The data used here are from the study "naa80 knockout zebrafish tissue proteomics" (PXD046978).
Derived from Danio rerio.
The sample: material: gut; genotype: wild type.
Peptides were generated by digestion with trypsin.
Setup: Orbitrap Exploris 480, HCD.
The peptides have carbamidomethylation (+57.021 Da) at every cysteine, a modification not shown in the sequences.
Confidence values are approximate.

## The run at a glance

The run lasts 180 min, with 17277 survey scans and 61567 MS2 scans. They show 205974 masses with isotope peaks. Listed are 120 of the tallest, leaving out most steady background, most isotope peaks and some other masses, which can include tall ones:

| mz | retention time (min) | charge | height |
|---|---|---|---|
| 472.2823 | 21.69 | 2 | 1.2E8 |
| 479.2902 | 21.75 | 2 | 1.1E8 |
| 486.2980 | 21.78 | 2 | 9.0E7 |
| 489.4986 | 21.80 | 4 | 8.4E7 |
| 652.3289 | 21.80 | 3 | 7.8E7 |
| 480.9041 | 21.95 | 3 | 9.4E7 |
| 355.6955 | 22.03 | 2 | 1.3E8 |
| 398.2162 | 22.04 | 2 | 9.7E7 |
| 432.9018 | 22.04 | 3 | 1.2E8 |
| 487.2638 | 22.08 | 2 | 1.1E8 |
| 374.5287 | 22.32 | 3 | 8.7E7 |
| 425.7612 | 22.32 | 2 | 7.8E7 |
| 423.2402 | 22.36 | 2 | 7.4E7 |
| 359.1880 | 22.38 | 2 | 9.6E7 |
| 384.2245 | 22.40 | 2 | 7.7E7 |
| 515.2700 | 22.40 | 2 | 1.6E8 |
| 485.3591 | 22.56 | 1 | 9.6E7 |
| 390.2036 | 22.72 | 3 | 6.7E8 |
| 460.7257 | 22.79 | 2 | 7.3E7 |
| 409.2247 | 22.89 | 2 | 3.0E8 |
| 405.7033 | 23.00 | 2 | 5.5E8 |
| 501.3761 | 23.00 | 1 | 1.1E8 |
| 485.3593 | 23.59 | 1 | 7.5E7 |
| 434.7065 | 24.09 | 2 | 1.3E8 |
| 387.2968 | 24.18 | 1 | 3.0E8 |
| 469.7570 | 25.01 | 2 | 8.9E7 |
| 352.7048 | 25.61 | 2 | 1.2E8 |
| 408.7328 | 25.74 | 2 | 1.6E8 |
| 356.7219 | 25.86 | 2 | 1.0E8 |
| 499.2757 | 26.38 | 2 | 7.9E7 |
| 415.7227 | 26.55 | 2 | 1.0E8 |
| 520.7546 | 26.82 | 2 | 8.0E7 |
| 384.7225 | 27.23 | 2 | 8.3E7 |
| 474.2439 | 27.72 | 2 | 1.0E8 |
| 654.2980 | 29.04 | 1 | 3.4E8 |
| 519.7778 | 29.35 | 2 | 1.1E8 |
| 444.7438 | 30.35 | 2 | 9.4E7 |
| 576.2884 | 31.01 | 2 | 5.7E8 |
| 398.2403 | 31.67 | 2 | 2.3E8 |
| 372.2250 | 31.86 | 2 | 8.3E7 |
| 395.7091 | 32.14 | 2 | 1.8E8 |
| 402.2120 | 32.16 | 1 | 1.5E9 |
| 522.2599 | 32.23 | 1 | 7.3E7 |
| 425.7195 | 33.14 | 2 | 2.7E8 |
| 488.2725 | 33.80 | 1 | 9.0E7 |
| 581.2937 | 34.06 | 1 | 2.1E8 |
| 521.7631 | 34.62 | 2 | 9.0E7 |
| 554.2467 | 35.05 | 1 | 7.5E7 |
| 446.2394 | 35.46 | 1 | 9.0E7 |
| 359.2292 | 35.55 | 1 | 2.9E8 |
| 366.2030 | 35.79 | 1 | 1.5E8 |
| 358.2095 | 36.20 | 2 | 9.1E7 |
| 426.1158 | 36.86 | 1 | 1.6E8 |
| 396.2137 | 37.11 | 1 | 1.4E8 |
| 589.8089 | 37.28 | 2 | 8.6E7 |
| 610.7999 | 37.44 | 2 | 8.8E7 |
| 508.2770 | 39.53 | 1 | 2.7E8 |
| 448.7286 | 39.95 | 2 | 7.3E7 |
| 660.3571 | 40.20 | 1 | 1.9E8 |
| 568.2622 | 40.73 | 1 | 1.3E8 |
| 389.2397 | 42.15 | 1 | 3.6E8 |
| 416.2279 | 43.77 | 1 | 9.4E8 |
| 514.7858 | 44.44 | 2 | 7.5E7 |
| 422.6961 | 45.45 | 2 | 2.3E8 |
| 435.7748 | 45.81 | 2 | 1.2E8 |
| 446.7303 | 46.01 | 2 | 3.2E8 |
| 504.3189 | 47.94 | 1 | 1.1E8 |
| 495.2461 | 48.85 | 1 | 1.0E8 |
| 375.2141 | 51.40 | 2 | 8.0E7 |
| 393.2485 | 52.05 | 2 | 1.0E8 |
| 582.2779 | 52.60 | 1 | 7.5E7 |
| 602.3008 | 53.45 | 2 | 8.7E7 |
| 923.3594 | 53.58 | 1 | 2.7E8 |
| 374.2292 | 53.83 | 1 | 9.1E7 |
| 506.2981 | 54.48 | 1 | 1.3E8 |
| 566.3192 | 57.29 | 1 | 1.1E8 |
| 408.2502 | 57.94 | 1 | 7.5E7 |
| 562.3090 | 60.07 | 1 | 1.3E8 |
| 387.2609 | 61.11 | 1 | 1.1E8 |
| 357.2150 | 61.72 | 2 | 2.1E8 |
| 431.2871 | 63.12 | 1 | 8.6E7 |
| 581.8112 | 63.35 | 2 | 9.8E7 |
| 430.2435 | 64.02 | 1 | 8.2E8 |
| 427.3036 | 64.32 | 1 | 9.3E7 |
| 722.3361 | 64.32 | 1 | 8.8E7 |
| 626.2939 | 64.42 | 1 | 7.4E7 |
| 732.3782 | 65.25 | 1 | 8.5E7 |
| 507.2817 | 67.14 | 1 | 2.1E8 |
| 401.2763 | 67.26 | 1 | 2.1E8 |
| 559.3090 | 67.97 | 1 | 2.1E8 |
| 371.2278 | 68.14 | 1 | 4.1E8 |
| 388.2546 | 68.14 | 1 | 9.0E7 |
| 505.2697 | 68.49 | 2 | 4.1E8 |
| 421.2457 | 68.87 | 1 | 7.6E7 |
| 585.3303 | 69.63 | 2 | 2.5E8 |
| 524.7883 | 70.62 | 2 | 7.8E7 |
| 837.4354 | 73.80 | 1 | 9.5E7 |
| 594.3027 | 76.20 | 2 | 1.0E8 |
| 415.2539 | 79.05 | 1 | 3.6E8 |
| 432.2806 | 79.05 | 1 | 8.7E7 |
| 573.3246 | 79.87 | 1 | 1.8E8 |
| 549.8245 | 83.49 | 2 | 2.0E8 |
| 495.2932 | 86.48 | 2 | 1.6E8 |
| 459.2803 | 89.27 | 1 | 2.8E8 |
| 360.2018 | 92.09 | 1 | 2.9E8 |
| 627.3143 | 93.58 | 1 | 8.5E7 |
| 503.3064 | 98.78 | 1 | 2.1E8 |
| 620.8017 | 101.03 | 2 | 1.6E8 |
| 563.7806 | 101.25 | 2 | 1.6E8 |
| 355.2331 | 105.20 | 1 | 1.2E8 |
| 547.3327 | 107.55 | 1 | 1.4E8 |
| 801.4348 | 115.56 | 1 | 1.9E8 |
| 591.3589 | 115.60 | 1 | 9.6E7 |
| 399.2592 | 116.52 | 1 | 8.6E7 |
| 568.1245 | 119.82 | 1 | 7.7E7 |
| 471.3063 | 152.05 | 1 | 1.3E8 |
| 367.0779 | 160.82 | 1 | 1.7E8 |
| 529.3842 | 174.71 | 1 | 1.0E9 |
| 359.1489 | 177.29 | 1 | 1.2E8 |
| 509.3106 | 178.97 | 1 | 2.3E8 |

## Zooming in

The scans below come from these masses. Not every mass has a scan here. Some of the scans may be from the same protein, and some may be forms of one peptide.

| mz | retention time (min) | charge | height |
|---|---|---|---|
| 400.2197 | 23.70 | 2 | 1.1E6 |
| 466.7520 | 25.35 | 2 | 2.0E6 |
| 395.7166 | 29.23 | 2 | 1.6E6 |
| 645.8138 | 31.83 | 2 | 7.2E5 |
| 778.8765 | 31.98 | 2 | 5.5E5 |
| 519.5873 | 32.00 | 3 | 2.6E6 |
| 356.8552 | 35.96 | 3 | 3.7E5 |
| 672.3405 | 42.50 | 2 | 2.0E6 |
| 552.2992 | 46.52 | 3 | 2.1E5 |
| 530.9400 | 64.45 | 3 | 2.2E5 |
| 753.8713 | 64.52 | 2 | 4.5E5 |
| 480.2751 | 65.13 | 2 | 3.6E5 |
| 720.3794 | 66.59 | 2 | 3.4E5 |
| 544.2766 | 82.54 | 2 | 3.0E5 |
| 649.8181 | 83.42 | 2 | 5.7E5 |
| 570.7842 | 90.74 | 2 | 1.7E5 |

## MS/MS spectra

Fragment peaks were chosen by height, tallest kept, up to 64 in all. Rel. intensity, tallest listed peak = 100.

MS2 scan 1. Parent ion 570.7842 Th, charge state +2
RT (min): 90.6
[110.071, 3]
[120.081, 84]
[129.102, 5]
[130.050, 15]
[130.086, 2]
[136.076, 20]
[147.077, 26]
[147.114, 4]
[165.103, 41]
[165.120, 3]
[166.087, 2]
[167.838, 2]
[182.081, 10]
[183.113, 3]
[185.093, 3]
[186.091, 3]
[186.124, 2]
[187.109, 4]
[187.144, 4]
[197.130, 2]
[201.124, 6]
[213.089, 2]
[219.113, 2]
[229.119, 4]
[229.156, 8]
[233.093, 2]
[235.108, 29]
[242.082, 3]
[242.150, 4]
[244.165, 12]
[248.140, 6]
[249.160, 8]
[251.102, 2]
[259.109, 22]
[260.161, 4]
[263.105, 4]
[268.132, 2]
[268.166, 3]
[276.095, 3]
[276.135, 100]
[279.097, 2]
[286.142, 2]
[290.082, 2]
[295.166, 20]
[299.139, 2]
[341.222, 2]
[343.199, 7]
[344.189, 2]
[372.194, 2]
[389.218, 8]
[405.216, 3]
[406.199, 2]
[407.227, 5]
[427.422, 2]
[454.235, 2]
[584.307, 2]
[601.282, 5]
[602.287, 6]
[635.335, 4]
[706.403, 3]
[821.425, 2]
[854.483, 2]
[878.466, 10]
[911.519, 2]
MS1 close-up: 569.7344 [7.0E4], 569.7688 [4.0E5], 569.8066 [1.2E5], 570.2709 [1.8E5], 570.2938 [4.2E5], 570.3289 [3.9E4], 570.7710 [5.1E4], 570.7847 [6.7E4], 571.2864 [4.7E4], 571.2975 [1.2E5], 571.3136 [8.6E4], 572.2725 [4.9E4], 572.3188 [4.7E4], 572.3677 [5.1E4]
Sequence: DFGSVDIYPK
P(correct): 0.75
Not ruled out: none
Peak labels:
ion	m/z
y1	147.114
y2	244.165
y3	407.227
y5	635.335
y7	821.425
y8	878.466
b2	263.105
y1-H2O	129.102
y1-NH3	130.086
y3-H2O	389.218
a2	235.108
immonium F	120.081
immonium Y	136.076

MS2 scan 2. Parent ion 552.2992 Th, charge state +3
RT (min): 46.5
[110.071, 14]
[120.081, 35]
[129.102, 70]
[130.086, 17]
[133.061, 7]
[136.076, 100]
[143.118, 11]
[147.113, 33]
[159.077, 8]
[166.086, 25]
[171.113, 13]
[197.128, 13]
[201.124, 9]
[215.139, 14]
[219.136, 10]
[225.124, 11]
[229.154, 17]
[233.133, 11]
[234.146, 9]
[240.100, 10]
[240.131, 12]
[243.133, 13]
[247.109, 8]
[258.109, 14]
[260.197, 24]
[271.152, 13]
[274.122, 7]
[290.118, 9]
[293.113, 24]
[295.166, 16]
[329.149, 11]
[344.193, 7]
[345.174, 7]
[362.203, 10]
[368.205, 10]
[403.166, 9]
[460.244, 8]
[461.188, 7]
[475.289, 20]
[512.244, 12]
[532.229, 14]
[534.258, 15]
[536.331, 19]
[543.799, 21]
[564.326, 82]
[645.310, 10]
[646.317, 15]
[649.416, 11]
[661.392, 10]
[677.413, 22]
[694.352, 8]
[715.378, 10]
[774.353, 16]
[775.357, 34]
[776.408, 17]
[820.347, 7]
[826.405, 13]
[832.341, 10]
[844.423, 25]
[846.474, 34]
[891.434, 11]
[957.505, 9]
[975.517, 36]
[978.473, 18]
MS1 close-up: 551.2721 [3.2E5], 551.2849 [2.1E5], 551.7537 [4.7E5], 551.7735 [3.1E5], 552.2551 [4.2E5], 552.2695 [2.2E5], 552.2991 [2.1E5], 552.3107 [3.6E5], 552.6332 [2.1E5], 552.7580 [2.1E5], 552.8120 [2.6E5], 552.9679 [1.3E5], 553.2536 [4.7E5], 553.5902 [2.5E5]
Sequence: NRPPVISDDSVLQSK
P(correct): 0.99
Not ruled out: none
Peak labels:
ion	m/z
y1	147.113
y2	234.146
y3	362.203
y4	475.289
y6	661.392
y7	776.408
y8	891.434
y9	978.473
b2	271.152
b3	368.205
b4++	233.133
b5	564.326
b6	677.413
y1-H2O	129.102
y1-NH3	130.086
y3-H2O	344.193
y3-NH3	345.174
a5	536.331
a6	649.416
Further peaks fit a co-eluting peptide: AHHDAIEYF (2+), giving y1 166.086, y2 329.149, b4 461.188, b5 532.229, b6 645.310, b7 774.353

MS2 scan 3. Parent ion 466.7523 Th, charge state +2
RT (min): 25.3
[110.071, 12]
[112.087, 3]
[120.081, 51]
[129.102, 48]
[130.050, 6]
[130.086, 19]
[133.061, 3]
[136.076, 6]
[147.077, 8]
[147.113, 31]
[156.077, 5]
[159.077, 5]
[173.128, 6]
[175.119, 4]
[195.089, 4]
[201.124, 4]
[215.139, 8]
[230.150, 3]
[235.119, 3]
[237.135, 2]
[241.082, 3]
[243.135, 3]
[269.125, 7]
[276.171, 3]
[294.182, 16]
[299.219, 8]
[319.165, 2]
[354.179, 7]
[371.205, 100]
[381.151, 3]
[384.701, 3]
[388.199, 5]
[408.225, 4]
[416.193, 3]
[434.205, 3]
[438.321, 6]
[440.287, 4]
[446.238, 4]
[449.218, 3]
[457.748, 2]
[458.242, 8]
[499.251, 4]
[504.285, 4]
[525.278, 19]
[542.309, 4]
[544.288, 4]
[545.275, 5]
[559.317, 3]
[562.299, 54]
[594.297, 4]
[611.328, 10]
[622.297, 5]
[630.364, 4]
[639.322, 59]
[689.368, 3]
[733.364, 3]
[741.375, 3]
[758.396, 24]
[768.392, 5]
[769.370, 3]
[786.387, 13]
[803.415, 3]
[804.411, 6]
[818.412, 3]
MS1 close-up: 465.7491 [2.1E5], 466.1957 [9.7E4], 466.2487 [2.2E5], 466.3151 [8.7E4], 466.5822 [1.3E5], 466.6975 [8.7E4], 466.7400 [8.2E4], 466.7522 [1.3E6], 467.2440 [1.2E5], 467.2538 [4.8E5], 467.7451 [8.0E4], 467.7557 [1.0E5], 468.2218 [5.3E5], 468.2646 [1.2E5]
Sequence: RVDPGNFK
P(correct): 0.95
Not ruled out: none
Peak labels:
ion	m/z
y1	147.113
y2	294.182
y3	408.225
y5	562.299
b3	371.205
b5	525.278
b6	639.322
b7	786.387
y1-H2O	129.102
y1-NH3	130.086
y2-H2O	276.171
y5-NH3	545.275
b3-NH3	354.179
b6-NH3	622.297
b7-NH3	769.370
a6	611.328
a7	758.396
prec-H2O++	457.748
prec-NH3++	458.242
PGN internal	269.125
PGNF internal	416.193
immonium R-NH3	112.087
immonium F	120.081

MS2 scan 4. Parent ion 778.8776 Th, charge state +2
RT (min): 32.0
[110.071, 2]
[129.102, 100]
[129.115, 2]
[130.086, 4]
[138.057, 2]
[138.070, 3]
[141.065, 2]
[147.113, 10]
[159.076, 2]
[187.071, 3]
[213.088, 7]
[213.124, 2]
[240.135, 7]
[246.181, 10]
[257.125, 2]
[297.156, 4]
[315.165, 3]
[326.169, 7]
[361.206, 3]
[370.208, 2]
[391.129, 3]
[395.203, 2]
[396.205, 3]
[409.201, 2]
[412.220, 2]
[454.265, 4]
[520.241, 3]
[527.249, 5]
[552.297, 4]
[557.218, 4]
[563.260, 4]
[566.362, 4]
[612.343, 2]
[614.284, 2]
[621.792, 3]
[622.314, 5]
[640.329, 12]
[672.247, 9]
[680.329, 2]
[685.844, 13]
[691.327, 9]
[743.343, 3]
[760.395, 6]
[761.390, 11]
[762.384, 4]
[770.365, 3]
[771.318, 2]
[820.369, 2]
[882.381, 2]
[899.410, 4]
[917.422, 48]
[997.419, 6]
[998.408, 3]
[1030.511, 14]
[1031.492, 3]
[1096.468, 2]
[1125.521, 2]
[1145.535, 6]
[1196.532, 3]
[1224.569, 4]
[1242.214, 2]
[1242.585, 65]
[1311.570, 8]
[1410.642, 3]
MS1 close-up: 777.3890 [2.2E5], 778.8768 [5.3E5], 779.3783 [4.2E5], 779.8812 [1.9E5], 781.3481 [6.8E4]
Sequence: GEKPDLPEGASDDVK
P(correct): 0.99
Not ruled out: none
Peak labels:
ion	m/z
y1	147.113
y2	246.181
y3	361.206
y5	563.260
y7	691.327
y8	820.369
y9	917.422
y10	1030.511
y11	1145.535
y12	1242.585
y12++	621.792
y13++	685.844
b2	187.071
b3	315.165
b4	412.220
b5	527.249
b6	640.329
b12	1196.532
b13	1311.570
b14	1410.642
y1-H2O	129.102
y1-NH3	130.086
y9-H2O	899.410
y12-H2O	1224.569
b3-H2O	297.156
b6-H2O	622.314
a2	159.076
prec-NH3++	770.365
PD internal	213.088
PDL internal	326.169
KPDL internal	454.265
PEGASD internal	557.218

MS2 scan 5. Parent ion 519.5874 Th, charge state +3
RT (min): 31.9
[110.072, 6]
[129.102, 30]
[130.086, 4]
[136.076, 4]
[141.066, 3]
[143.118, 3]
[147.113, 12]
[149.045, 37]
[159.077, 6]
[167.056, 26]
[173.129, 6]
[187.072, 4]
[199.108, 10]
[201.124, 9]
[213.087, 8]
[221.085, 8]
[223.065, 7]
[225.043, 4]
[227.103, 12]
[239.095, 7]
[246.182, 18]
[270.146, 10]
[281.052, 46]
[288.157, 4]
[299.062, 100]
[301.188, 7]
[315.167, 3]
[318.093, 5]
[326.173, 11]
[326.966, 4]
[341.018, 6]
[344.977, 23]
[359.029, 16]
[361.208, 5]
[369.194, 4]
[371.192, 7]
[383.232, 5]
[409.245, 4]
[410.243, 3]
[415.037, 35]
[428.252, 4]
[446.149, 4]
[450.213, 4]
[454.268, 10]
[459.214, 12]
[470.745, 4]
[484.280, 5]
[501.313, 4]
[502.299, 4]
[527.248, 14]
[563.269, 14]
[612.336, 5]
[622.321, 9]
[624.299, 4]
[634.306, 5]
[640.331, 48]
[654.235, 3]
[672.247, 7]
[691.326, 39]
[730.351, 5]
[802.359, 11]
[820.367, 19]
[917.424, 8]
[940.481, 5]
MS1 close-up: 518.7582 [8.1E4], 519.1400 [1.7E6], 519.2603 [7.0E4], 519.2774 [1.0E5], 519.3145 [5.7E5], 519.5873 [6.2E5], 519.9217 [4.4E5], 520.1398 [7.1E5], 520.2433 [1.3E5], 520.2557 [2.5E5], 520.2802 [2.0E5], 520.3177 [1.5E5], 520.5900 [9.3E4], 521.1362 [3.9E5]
Same neutral mass as scan 4, in a different charge state and at about the same time. Shared peaks include scan 4's b6, y1, y2, y3, y5, y7, y8 and y9.
Sequence: GEKPDLPEGASDDVK
P(correct): 0.99
Not ruled out: none
Peak labels:
ion	m/z
y1	147.113
y2	246.182
y3	361.208
y5	563.269
y6	634.306
y7	691.326
y8	820.367
y9	917.424
y9++	459.214
b2	187.072
b3	315.167
b5	527.248
b6	640.331
b7++	369.194
y1-H2O	129.102
y1-NH3	130.086
y8-H2O	802.359
y9-H2O++	450.213
b6-H2O	622.321
a2	159.077
a6	612.336
SDD internal	318.093
PDL internal	326.173
KPDL internal	454.268

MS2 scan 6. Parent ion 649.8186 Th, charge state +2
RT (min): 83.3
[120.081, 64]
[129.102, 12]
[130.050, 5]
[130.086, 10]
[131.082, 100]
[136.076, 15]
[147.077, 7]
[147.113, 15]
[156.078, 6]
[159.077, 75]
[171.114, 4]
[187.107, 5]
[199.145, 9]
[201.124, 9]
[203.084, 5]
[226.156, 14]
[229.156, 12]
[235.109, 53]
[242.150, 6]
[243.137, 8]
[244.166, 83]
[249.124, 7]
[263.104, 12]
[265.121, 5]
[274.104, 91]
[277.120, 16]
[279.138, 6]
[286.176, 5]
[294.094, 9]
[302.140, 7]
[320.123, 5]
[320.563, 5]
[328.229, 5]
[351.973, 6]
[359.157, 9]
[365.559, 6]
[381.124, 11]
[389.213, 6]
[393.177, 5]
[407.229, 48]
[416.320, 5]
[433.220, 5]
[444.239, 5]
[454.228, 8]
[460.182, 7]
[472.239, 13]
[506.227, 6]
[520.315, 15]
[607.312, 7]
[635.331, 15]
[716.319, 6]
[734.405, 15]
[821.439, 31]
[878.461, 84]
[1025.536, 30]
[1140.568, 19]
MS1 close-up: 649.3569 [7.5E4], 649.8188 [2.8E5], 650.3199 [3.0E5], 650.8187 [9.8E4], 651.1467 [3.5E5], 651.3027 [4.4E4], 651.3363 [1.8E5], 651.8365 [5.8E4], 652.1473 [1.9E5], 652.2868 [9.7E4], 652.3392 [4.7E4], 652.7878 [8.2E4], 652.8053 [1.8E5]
Sequence: SADFGSVDIYPK
P(correct): 0.99
Not ruled out: none
Peak labels:
ion	m/z
y1	147.113
y2	244.166
y3	407.229
y4	520.315
y5	635.331
y6	734.405
y7	821.439
y8	878.461
y9	1025.536
y10	1140.568
b2	159.077
b3	274.104
y1-H2O	129.102
y1-NH3	130.086
y2-H2O	226.156
b5-H2O	460.182
a2	131.082
SV internal	187.107
DF-CO internal	235.109
DF internal	263.104
DFG internal	320.123
GSVD internal	359.157
immonium F	120.081
immonium Y	136.076

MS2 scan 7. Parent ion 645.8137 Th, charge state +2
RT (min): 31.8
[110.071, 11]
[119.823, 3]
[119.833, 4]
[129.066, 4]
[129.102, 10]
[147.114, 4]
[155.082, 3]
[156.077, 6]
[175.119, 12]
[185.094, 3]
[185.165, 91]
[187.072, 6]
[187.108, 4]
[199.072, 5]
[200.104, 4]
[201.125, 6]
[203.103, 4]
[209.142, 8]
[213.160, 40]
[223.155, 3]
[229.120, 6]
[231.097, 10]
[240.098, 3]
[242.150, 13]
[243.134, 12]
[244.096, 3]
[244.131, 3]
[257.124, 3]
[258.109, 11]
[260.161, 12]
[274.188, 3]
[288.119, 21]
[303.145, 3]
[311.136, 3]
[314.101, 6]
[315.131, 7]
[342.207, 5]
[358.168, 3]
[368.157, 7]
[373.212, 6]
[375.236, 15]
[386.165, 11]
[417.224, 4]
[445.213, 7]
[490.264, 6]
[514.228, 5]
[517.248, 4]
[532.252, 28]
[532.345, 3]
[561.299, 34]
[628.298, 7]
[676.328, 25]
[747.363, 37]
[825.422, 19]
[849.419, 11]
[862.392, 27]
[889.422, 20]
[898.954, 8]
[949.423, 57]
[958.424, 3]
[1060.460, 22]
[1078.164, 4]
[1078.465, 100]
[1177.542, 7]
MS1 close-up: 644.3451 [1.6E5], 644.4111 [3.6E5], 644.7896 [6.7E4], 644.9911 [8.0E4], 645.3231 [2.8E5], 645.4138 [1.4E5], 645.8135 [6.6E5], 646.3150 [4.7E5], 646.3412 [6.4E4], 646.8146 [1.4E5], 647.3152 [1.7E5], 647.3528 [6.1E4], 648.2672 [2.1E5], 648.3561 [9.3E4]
Sequence: LVESDADADTVR
P(correct): 0.99
Not ruled out: none
Peak labels:
ion	m/z
y1	175.119
y2	274.188
y3	375.236
y4	490.264
y5	561.299
y6	676.328
y7	747.363
y8	862.392
y9	949.423
y10	1078.465
y11	1177.542
b2	213.160
b3	342.207
y10-H2O	1060.460
a2	185.165
DA internal	187.072
TV internal	201.125
VE internal	229.120
ADA internal	258.109
ADT internal	288.119

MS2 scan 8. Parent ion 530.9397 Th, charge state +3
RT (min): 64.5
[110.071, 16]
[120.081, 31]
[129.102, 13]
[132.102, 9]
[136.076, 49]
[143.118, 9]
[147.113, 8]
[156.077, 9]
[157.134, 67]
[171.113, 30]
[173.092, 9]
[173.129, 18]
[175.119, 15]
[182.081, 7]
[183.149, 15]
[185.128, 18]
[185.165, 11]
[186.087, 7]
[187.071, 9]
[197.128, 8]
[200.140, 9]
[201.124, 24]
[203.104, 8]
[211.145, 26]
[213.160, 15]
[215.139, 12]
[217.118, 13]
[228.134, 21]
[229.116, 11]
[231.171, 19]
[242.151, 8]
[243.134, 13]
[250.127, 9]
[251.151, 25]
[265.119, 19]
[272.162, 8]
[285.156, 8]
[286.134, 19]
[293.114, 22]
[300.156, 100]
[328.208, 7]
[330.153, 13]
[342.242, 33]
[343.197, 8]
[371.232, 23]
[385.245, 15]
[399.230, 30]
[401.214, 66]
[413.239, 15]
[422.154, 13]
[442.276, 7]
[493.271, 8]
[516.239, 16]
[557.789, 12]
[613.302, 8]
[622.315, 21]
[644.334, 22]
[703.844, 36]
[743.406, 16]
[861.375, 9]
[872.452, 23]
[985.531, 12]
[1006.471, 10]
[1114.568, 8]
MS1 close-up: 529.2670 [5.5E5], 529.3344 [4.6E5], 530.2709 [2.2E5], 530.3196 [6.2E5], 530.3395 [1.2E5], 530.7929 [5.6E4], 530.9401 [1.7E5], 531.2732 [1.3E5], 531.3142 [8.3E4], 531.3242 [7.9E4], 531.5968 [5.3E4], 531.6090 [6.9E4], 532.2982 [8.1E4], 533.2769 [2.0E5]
Sequence: ALYEELEVKDPER
P(correct): 0.99
Not ruled out: none
Peak labels:
ion	m/z
y1	175.119
y3	401.214
y4	516.239
y5	644.334
y6	743.406
y7	872.452
y8	985.531
y8++	493.271
y9	1114.568
y9++	557.789
y10++	622.315
y11++	703.844
b2	185.128
y10-H2O++	613.302
a2	157.134
VKD internal	343.197
YEE internal	422.154
immonium Y	136.076

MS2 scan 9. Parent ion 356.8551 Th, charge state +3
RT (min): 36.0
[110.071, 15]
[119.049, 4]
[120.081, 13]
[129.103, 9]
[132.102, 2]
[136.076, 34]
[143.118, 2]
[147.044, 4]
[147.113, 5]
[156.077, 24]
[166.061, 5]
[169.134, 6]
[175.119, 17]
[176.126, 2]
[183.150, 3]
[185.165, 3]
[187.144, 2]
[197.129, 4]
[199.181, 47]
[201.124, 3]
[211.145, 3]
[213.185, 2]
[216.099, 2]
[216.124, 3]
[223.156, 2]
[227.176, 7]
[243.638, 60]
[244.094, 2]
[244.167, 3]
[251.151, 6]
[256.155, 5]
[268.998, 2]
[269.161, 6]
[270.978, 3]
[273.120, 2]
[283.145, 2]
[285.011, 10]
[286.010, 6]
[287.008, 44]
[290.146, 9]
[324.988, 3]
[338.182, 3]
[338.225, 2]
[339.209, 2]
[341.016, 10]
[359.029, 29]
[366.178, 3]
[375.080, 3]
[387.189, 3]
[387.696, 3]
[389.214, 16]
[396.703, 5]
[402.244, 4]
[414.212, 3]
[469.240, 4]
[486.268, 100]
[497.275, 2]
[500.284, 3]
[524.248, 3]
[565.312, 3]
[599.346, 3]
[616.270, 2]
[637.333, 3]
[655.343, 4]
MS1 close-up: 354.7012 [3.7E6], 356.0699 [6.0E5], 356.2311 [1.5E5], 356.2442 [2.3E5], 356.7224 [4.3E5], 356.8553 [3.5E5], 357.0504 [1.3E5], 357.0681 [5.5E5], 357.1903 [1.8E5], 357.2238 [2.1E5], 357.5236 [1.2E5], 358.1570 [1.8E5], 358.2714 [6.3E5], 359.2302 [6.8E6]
Sequence: YIHSADIIH
P(correct): 0.75
Not ruled out: none
Peak labels:
ion	m/z
y1	156.077
y2	269.161
y4	497.275
y6	655.343
y7++	396.703
b3	414.212
y2-H2O	251.151
y6-H2O	637.333
y7-H2O++	387.696
immonium H	110.071
immonium Y	136.076

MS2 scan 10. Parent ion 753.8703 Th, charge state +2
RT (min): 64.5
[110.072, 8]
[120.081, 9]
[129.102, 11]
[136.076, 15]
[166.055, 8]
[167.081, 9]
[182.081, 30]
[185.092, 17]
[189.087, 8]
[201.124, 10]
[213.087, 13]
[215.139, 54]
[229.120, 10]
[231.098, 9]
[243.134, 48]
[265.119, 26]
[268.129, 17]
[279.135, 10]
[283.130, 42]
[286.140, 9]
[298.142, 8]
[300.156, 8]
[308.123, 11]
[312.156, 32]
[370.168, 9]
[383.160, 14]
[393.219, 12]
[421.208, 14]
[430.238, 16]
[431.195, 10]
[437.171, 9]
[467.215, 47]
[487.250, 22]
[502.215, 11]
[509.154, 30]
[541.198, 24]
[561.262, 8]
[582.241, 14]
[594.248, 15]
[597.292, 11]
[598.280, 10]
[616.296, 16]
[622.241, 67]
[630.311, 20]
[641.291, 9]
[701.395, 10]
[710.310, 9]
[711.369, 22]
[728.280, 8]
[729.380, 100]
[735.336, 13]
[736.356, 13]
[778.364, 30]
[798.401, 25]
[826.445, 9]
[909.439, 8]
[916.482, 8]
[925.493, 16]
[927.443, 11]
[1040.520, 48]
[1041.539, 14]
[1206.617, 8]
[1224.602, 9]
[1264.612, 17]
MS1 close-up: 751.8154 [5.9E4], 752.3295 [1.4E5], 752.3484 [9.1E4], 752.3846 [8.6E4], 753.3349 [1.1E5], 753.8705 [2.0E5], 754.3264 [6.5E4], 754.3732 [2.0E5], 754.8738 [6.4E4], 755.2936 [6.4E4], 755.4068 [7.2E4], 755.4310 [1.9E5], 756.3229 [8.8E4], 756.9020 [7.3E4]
Sequence: IEGSDKVPVDPSTY
P(correct): 0.99
Not ruled out: none
Peak labels:
ion	m/z
y1	182.081
y2	283.130
y4	467.215
y5	582.241
y7	778.364
y12	1264.612
b2	243.134
b3	300.156
b5	502.215
b6	630.311
b7	729.380
b9	925.493
b10	1040.520
b12	1224.602
y2-H2O	265.119
b7-H2O	711.369
a2	215.139
PS-H2O internal	167.081
PS internal	185.092
ST internal	189.087
DP internal	213.087
PST-H2O internal	268.129
PST internal	286.140
PVD internal	312.156
PVDPST internal	597.292
immonium Y	136.076

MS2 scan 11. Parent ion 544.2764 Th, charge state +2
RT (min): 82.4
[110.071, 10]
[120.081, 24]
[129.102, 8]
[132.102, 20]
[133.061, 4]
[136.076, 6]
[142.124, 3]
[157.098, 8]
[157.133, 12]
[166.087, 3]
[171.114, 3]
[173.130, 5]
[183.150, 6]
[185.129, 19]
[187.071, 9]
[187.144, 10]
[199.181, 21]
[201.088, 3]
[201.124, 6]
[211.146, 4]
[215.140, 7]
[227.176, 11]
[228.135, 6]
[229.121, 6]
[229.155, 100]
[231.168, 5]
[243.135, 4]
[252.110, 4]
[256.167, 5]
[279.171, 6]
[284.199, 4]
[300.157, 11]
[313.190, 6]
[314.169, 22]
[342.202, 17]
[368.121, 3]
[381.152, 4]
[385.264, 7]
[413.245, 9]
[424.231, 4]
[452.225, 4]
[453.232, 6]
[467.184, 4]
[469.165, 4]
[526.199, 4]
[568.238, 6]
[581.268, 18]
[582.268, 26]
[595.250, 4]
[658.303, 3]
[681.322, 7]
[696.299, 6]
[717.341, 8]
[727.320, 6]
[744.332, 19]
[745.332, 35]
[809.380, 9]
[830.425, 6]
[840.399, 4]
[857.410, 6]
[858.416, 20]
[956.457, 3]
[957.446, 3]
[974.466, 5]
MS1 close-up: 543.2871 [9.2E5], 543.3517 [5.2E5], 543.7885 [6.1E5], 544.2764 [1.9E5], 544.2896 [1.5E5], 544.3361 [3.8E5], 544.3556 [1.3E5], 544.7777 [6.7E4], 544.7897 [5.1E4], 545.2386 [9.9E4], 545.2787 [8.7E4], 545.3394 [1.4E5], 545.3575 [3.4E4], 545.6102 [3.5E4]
Sequence: LTDDHVQFL
P(correct): 0.65
Not ruled out: none
Peak labels:
ion	m/z
y1	132.102
y2	279.171
y8	974.466
b2	215.140
b6	681.322
b7	809.380
b8	956.457
a2	187.144
immonium H	110.071
immonium F	120.081

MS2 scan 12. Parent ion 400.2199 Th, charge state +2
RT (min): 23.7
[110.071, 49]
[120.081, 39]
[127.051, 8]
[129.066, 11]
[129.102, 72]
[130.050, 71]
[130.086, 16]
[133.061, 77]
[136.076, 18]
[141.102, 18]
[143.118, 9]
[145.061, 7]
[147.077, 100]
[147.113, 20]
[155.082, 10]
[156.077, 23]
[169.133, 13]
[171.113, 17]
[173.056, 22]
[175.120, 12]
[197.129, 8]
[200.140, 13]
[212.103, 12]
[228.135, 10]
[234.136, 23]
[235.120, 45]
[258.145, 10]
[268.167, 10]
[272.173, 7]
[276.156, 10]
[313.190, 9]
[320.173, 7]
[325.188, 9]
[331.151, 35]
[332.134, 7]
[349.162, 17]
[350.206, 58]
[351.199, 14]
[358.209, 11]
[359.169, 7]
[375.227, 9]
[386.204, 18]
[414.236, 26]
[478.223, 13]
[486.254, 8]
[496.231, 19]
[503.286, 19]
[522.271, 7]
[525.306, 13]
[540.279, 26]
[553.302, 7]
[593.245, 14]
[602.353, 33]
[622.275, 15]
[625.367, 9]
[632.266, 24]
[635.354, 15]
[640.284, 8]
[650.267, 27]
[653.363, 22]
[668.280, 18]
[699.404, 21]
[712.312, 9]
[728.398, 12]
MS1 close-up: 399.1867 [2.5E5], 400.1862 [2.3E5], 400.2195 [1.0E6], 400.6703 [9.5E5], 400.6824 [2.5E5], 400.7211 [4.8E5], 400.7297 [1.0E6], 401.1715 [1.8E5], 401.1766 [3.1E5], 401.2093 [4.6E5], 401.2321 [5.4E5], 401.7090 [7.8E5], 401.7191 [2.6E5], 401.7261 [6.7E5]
Sequence: AGKEPGLQ
P(correct): 0.95
Not ruled out: none
Peak labels:
ion	m/z
y1	147.077
y4	414.236
y7	728.398
b2	129.066
b4	386.204
b6	540.279
b7	653.363
y1-NH3	130.050
b6-H2O	522.271
b7-H2O	635.354
a4	358.209
a7	625.367
PGL internal	268.167

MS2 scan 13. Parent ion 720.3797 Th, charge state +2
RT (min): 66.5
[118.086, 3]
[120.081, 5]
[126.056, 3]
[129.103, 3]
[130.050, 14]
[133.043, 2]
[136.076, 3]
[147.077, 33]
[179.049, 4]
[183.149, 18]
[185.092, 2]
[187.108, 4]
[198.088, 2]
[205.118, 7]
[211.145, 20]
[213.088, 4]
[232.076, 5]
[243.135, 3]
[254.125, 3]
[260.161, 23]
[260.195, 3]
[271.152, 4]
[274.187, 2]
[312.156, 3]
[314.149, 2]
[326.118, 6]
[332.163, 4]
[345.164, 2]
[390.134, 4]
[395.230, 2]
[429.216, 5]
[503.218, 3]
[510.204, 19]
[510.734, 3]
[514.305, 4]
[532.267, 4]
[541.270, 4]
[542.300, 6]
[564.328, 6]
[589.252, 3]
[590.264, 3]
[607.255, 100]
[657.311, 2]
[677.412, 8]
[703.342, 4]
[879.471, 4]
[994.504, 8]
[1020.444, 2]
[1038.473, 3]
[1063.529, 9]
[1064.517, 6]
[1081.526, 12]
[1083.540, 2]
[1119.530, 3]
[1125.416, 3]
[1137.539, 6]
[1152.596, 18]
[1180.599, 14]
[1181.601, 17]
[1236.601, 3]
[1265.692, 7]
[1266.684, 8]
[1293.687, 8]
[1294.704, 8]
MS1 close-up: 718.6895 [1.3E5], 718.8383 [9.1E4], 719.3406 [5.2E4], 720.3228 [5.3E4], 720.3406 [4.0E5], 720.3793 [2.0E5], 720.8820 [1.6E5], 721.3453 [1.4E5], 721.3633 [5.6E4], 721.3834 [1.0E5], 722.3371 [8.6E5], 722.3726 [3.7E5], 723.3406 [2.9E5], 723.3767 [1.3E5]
Compared with scan 2, this peptide measures about 215.13 Da lighter. The peaks in common include that scan's b2, b5 and b6. Shifted by that mass: scan 2's y3 to 147.077 (y1 here), y4 to 260.161 (y2 here).
Sequence: NRPPVISDDSVLQ
P(correct): 0.99
Not ruled out: none
Peak labels:
ion	m/z
y1	147.077
y2	260.161
b2	271.152
b5	564.328
b6	677.412
b8	879.471
b9	994.504
b10	1081.526
b10++	541.270
b11	1180.599
b12	1293.687
y1-NH3	130.050
y2-NH3	243.135
b2-NH3	254.125
b10-H2O	1063.529
b10-H2O++	532.267
a12	1265.692
b11 13C	1181.601

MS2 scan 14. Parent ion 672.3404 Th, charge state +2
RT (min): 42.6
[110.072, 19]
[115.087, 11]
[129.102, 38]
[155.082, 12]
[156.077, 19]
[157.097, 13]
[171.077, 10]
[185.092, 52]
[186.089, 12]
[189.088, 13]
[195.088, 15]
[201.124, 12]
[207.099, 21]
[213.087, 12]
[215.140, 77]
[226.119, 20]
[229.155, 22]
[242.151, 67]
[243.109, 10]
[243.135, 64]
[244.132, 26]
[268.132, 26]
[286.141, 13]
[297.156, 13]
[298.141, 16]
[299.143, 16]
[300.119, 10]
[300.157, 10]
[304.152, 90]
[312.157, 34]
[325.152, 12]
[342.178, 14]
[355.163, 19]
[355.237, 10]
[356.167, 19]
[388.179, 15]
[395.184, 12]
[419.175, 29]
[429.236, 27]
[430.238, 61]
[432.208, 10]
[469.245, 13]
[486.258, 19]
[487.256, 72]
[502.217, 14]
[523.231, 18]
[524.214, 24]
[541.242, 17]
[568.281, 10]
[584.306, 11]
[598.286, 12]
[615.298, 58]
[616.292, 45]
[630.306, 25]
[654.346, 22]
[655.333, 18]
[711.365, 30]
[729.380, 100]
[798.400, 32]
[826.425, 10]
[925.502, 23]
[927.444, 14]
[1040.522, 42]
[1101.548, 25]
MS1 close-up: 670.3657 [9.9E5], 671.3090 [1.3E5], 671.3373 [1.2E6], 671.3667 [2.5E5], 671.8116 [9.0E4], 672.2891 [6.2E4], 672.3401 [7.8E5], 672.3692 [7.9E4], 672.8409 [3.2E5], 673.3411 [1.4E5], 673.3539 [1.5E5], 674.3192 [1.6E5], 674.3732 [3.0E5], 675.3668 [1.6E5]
Against scan 10, the neutral mass is about 163.06 Da lighter. The peaks in common include scan 10's b2, b3, b5, b6, b7, b9 and b10. Moved by the same mass: that scan's y4 to 304.152 (y3 here), y5 to 419.175 (y4 here), y7 to 615.298 (y6 here), y12 to 1101.548 (y11 here).
Sequence: IEGSDKVPVDPST
P(correct): 0.99
Not ruled out: none
Peak labels:
ion	m/z
y2	207.099
y3	304.152
y4	419.175
y6	615.298
y11	1101.548
b2	243.135
b3	300.157
b5	502.217
b6	630.306
b7	729.380
b8	826.425
b9	925.502
b10	1040.522
y2-H2O	189.088
y3-H2O	286.141
b7-H2O	711.365
a2	215.140
DPS internal	300.119
PVD internal	312.157

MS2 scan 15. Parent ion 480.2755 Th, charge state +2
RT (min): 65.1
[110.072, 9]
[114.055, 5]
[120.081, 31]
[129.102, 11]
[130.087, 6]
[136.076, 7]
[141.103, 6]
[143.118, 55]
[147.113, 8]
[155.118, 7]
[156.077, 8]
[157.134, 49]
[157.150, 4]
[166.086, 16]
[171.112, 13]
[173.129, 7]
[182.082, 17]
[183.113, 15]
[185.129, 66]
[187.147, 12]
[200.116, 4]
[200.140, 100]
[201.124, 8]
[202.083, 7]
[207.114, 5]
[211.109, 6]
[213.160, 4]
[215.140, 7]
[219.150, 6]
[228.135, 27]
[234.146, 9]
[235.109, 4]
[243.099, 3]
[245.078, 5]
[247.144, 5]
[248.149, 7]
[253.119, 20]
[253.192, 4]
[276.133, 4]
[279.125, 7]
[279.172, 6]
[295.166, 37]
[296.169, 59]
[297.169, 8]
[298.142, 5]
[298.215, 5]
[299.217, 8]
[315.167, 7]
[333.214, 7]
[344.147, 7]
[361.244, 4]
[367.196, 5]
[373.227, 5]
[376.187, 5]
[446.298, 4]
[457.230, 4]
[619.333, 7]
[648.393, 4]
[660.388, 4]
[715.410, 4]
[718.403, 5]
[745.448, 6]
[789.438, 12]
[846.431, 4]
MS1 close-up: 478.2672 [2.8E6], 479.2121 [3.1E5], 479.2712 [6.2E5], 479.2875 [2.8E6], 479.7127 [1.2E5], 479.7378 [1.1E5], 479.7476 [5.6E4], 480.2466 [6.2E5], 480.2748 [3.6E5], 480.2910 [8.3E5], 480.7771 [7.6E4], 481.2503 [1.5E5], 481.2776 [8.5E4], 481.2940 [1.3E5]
Sequence: GIEDVIVSK
P(correct): 0.90
Not ruled out: none
Peak labels:
ion	m/z
y1	147.113
y2	234.146
y3	333.214
y4	446.298
y6	660.388
y7	789.438
b2	171.112
y1-H2O	129.102
y1-NH3	130.087
y4-NH3++	215.140
a2	143.118

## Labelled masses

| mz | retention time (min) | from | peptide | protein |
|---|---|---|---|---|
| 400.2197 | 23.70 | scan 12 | AGKEPGLQ | gsna |
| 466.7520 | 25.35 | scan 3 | RVDPGNFK | hbaa2 (or a close relative) |
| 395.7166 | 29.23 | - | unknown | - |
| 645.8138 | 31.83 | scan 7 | LVESDADADTVR | crnkl1 |
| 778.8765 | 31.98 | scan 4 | GEKPDLPEGASDDVK | gsna |
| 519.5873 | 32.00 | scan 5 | GEKPDLPEGASDDVK | gsna |
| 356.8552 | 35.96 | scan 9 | YIHSADIIH (uncertain) | mapk14a (or a close relative), if the peptide is right |
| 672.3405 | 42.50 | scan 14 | IEGSDKVPVDPST | gsna |
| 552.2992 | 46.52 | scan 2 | NRPPVISDDSVLQSK | parp3 |
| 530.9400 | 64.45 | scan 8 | ALYEELEVKDPER | crnkl1 |
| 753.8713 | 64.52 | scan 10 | IEGSDKVPVDPSTY | gsna |
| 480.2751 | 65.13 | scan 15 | GIEDVIVSK | crnkl1 |
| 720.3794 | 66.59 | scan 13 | NRPPVISDDSVLQ | parp3 |
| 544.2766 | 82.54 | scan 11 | LTDDHVQFL (uncertain) | mapk14a (or a close relative), if the peptide is right |
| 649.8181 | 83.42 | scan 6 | SADFGSVDIYPK | hsd17b12b |
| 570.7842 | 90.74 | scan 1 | DFGSVDIYPK (uncertain) | hsd17b12b, if the peptide is right |

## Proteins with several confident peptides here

- Scans 2 and 13: 2 peptides of Poly [ADP-ribose] polymerase (parp3, Q7ZVB0). These scans cover residues 267-281 of its 531 residues.
- Scans 4, 5, 10, 12 and 14: 4 peptides of Gelsolin (gsna, A0A8M9P366). These scans cover residues 10-17, 223-237 and 400-413 of its 738 residues.
- Scans 7, 8 and 15: 3 peptides of Crooked neck-like protein 1 (crnkl1, Q803R7). These scans cover residues 305-313, 338-349 and 379-391 of its 753 residues.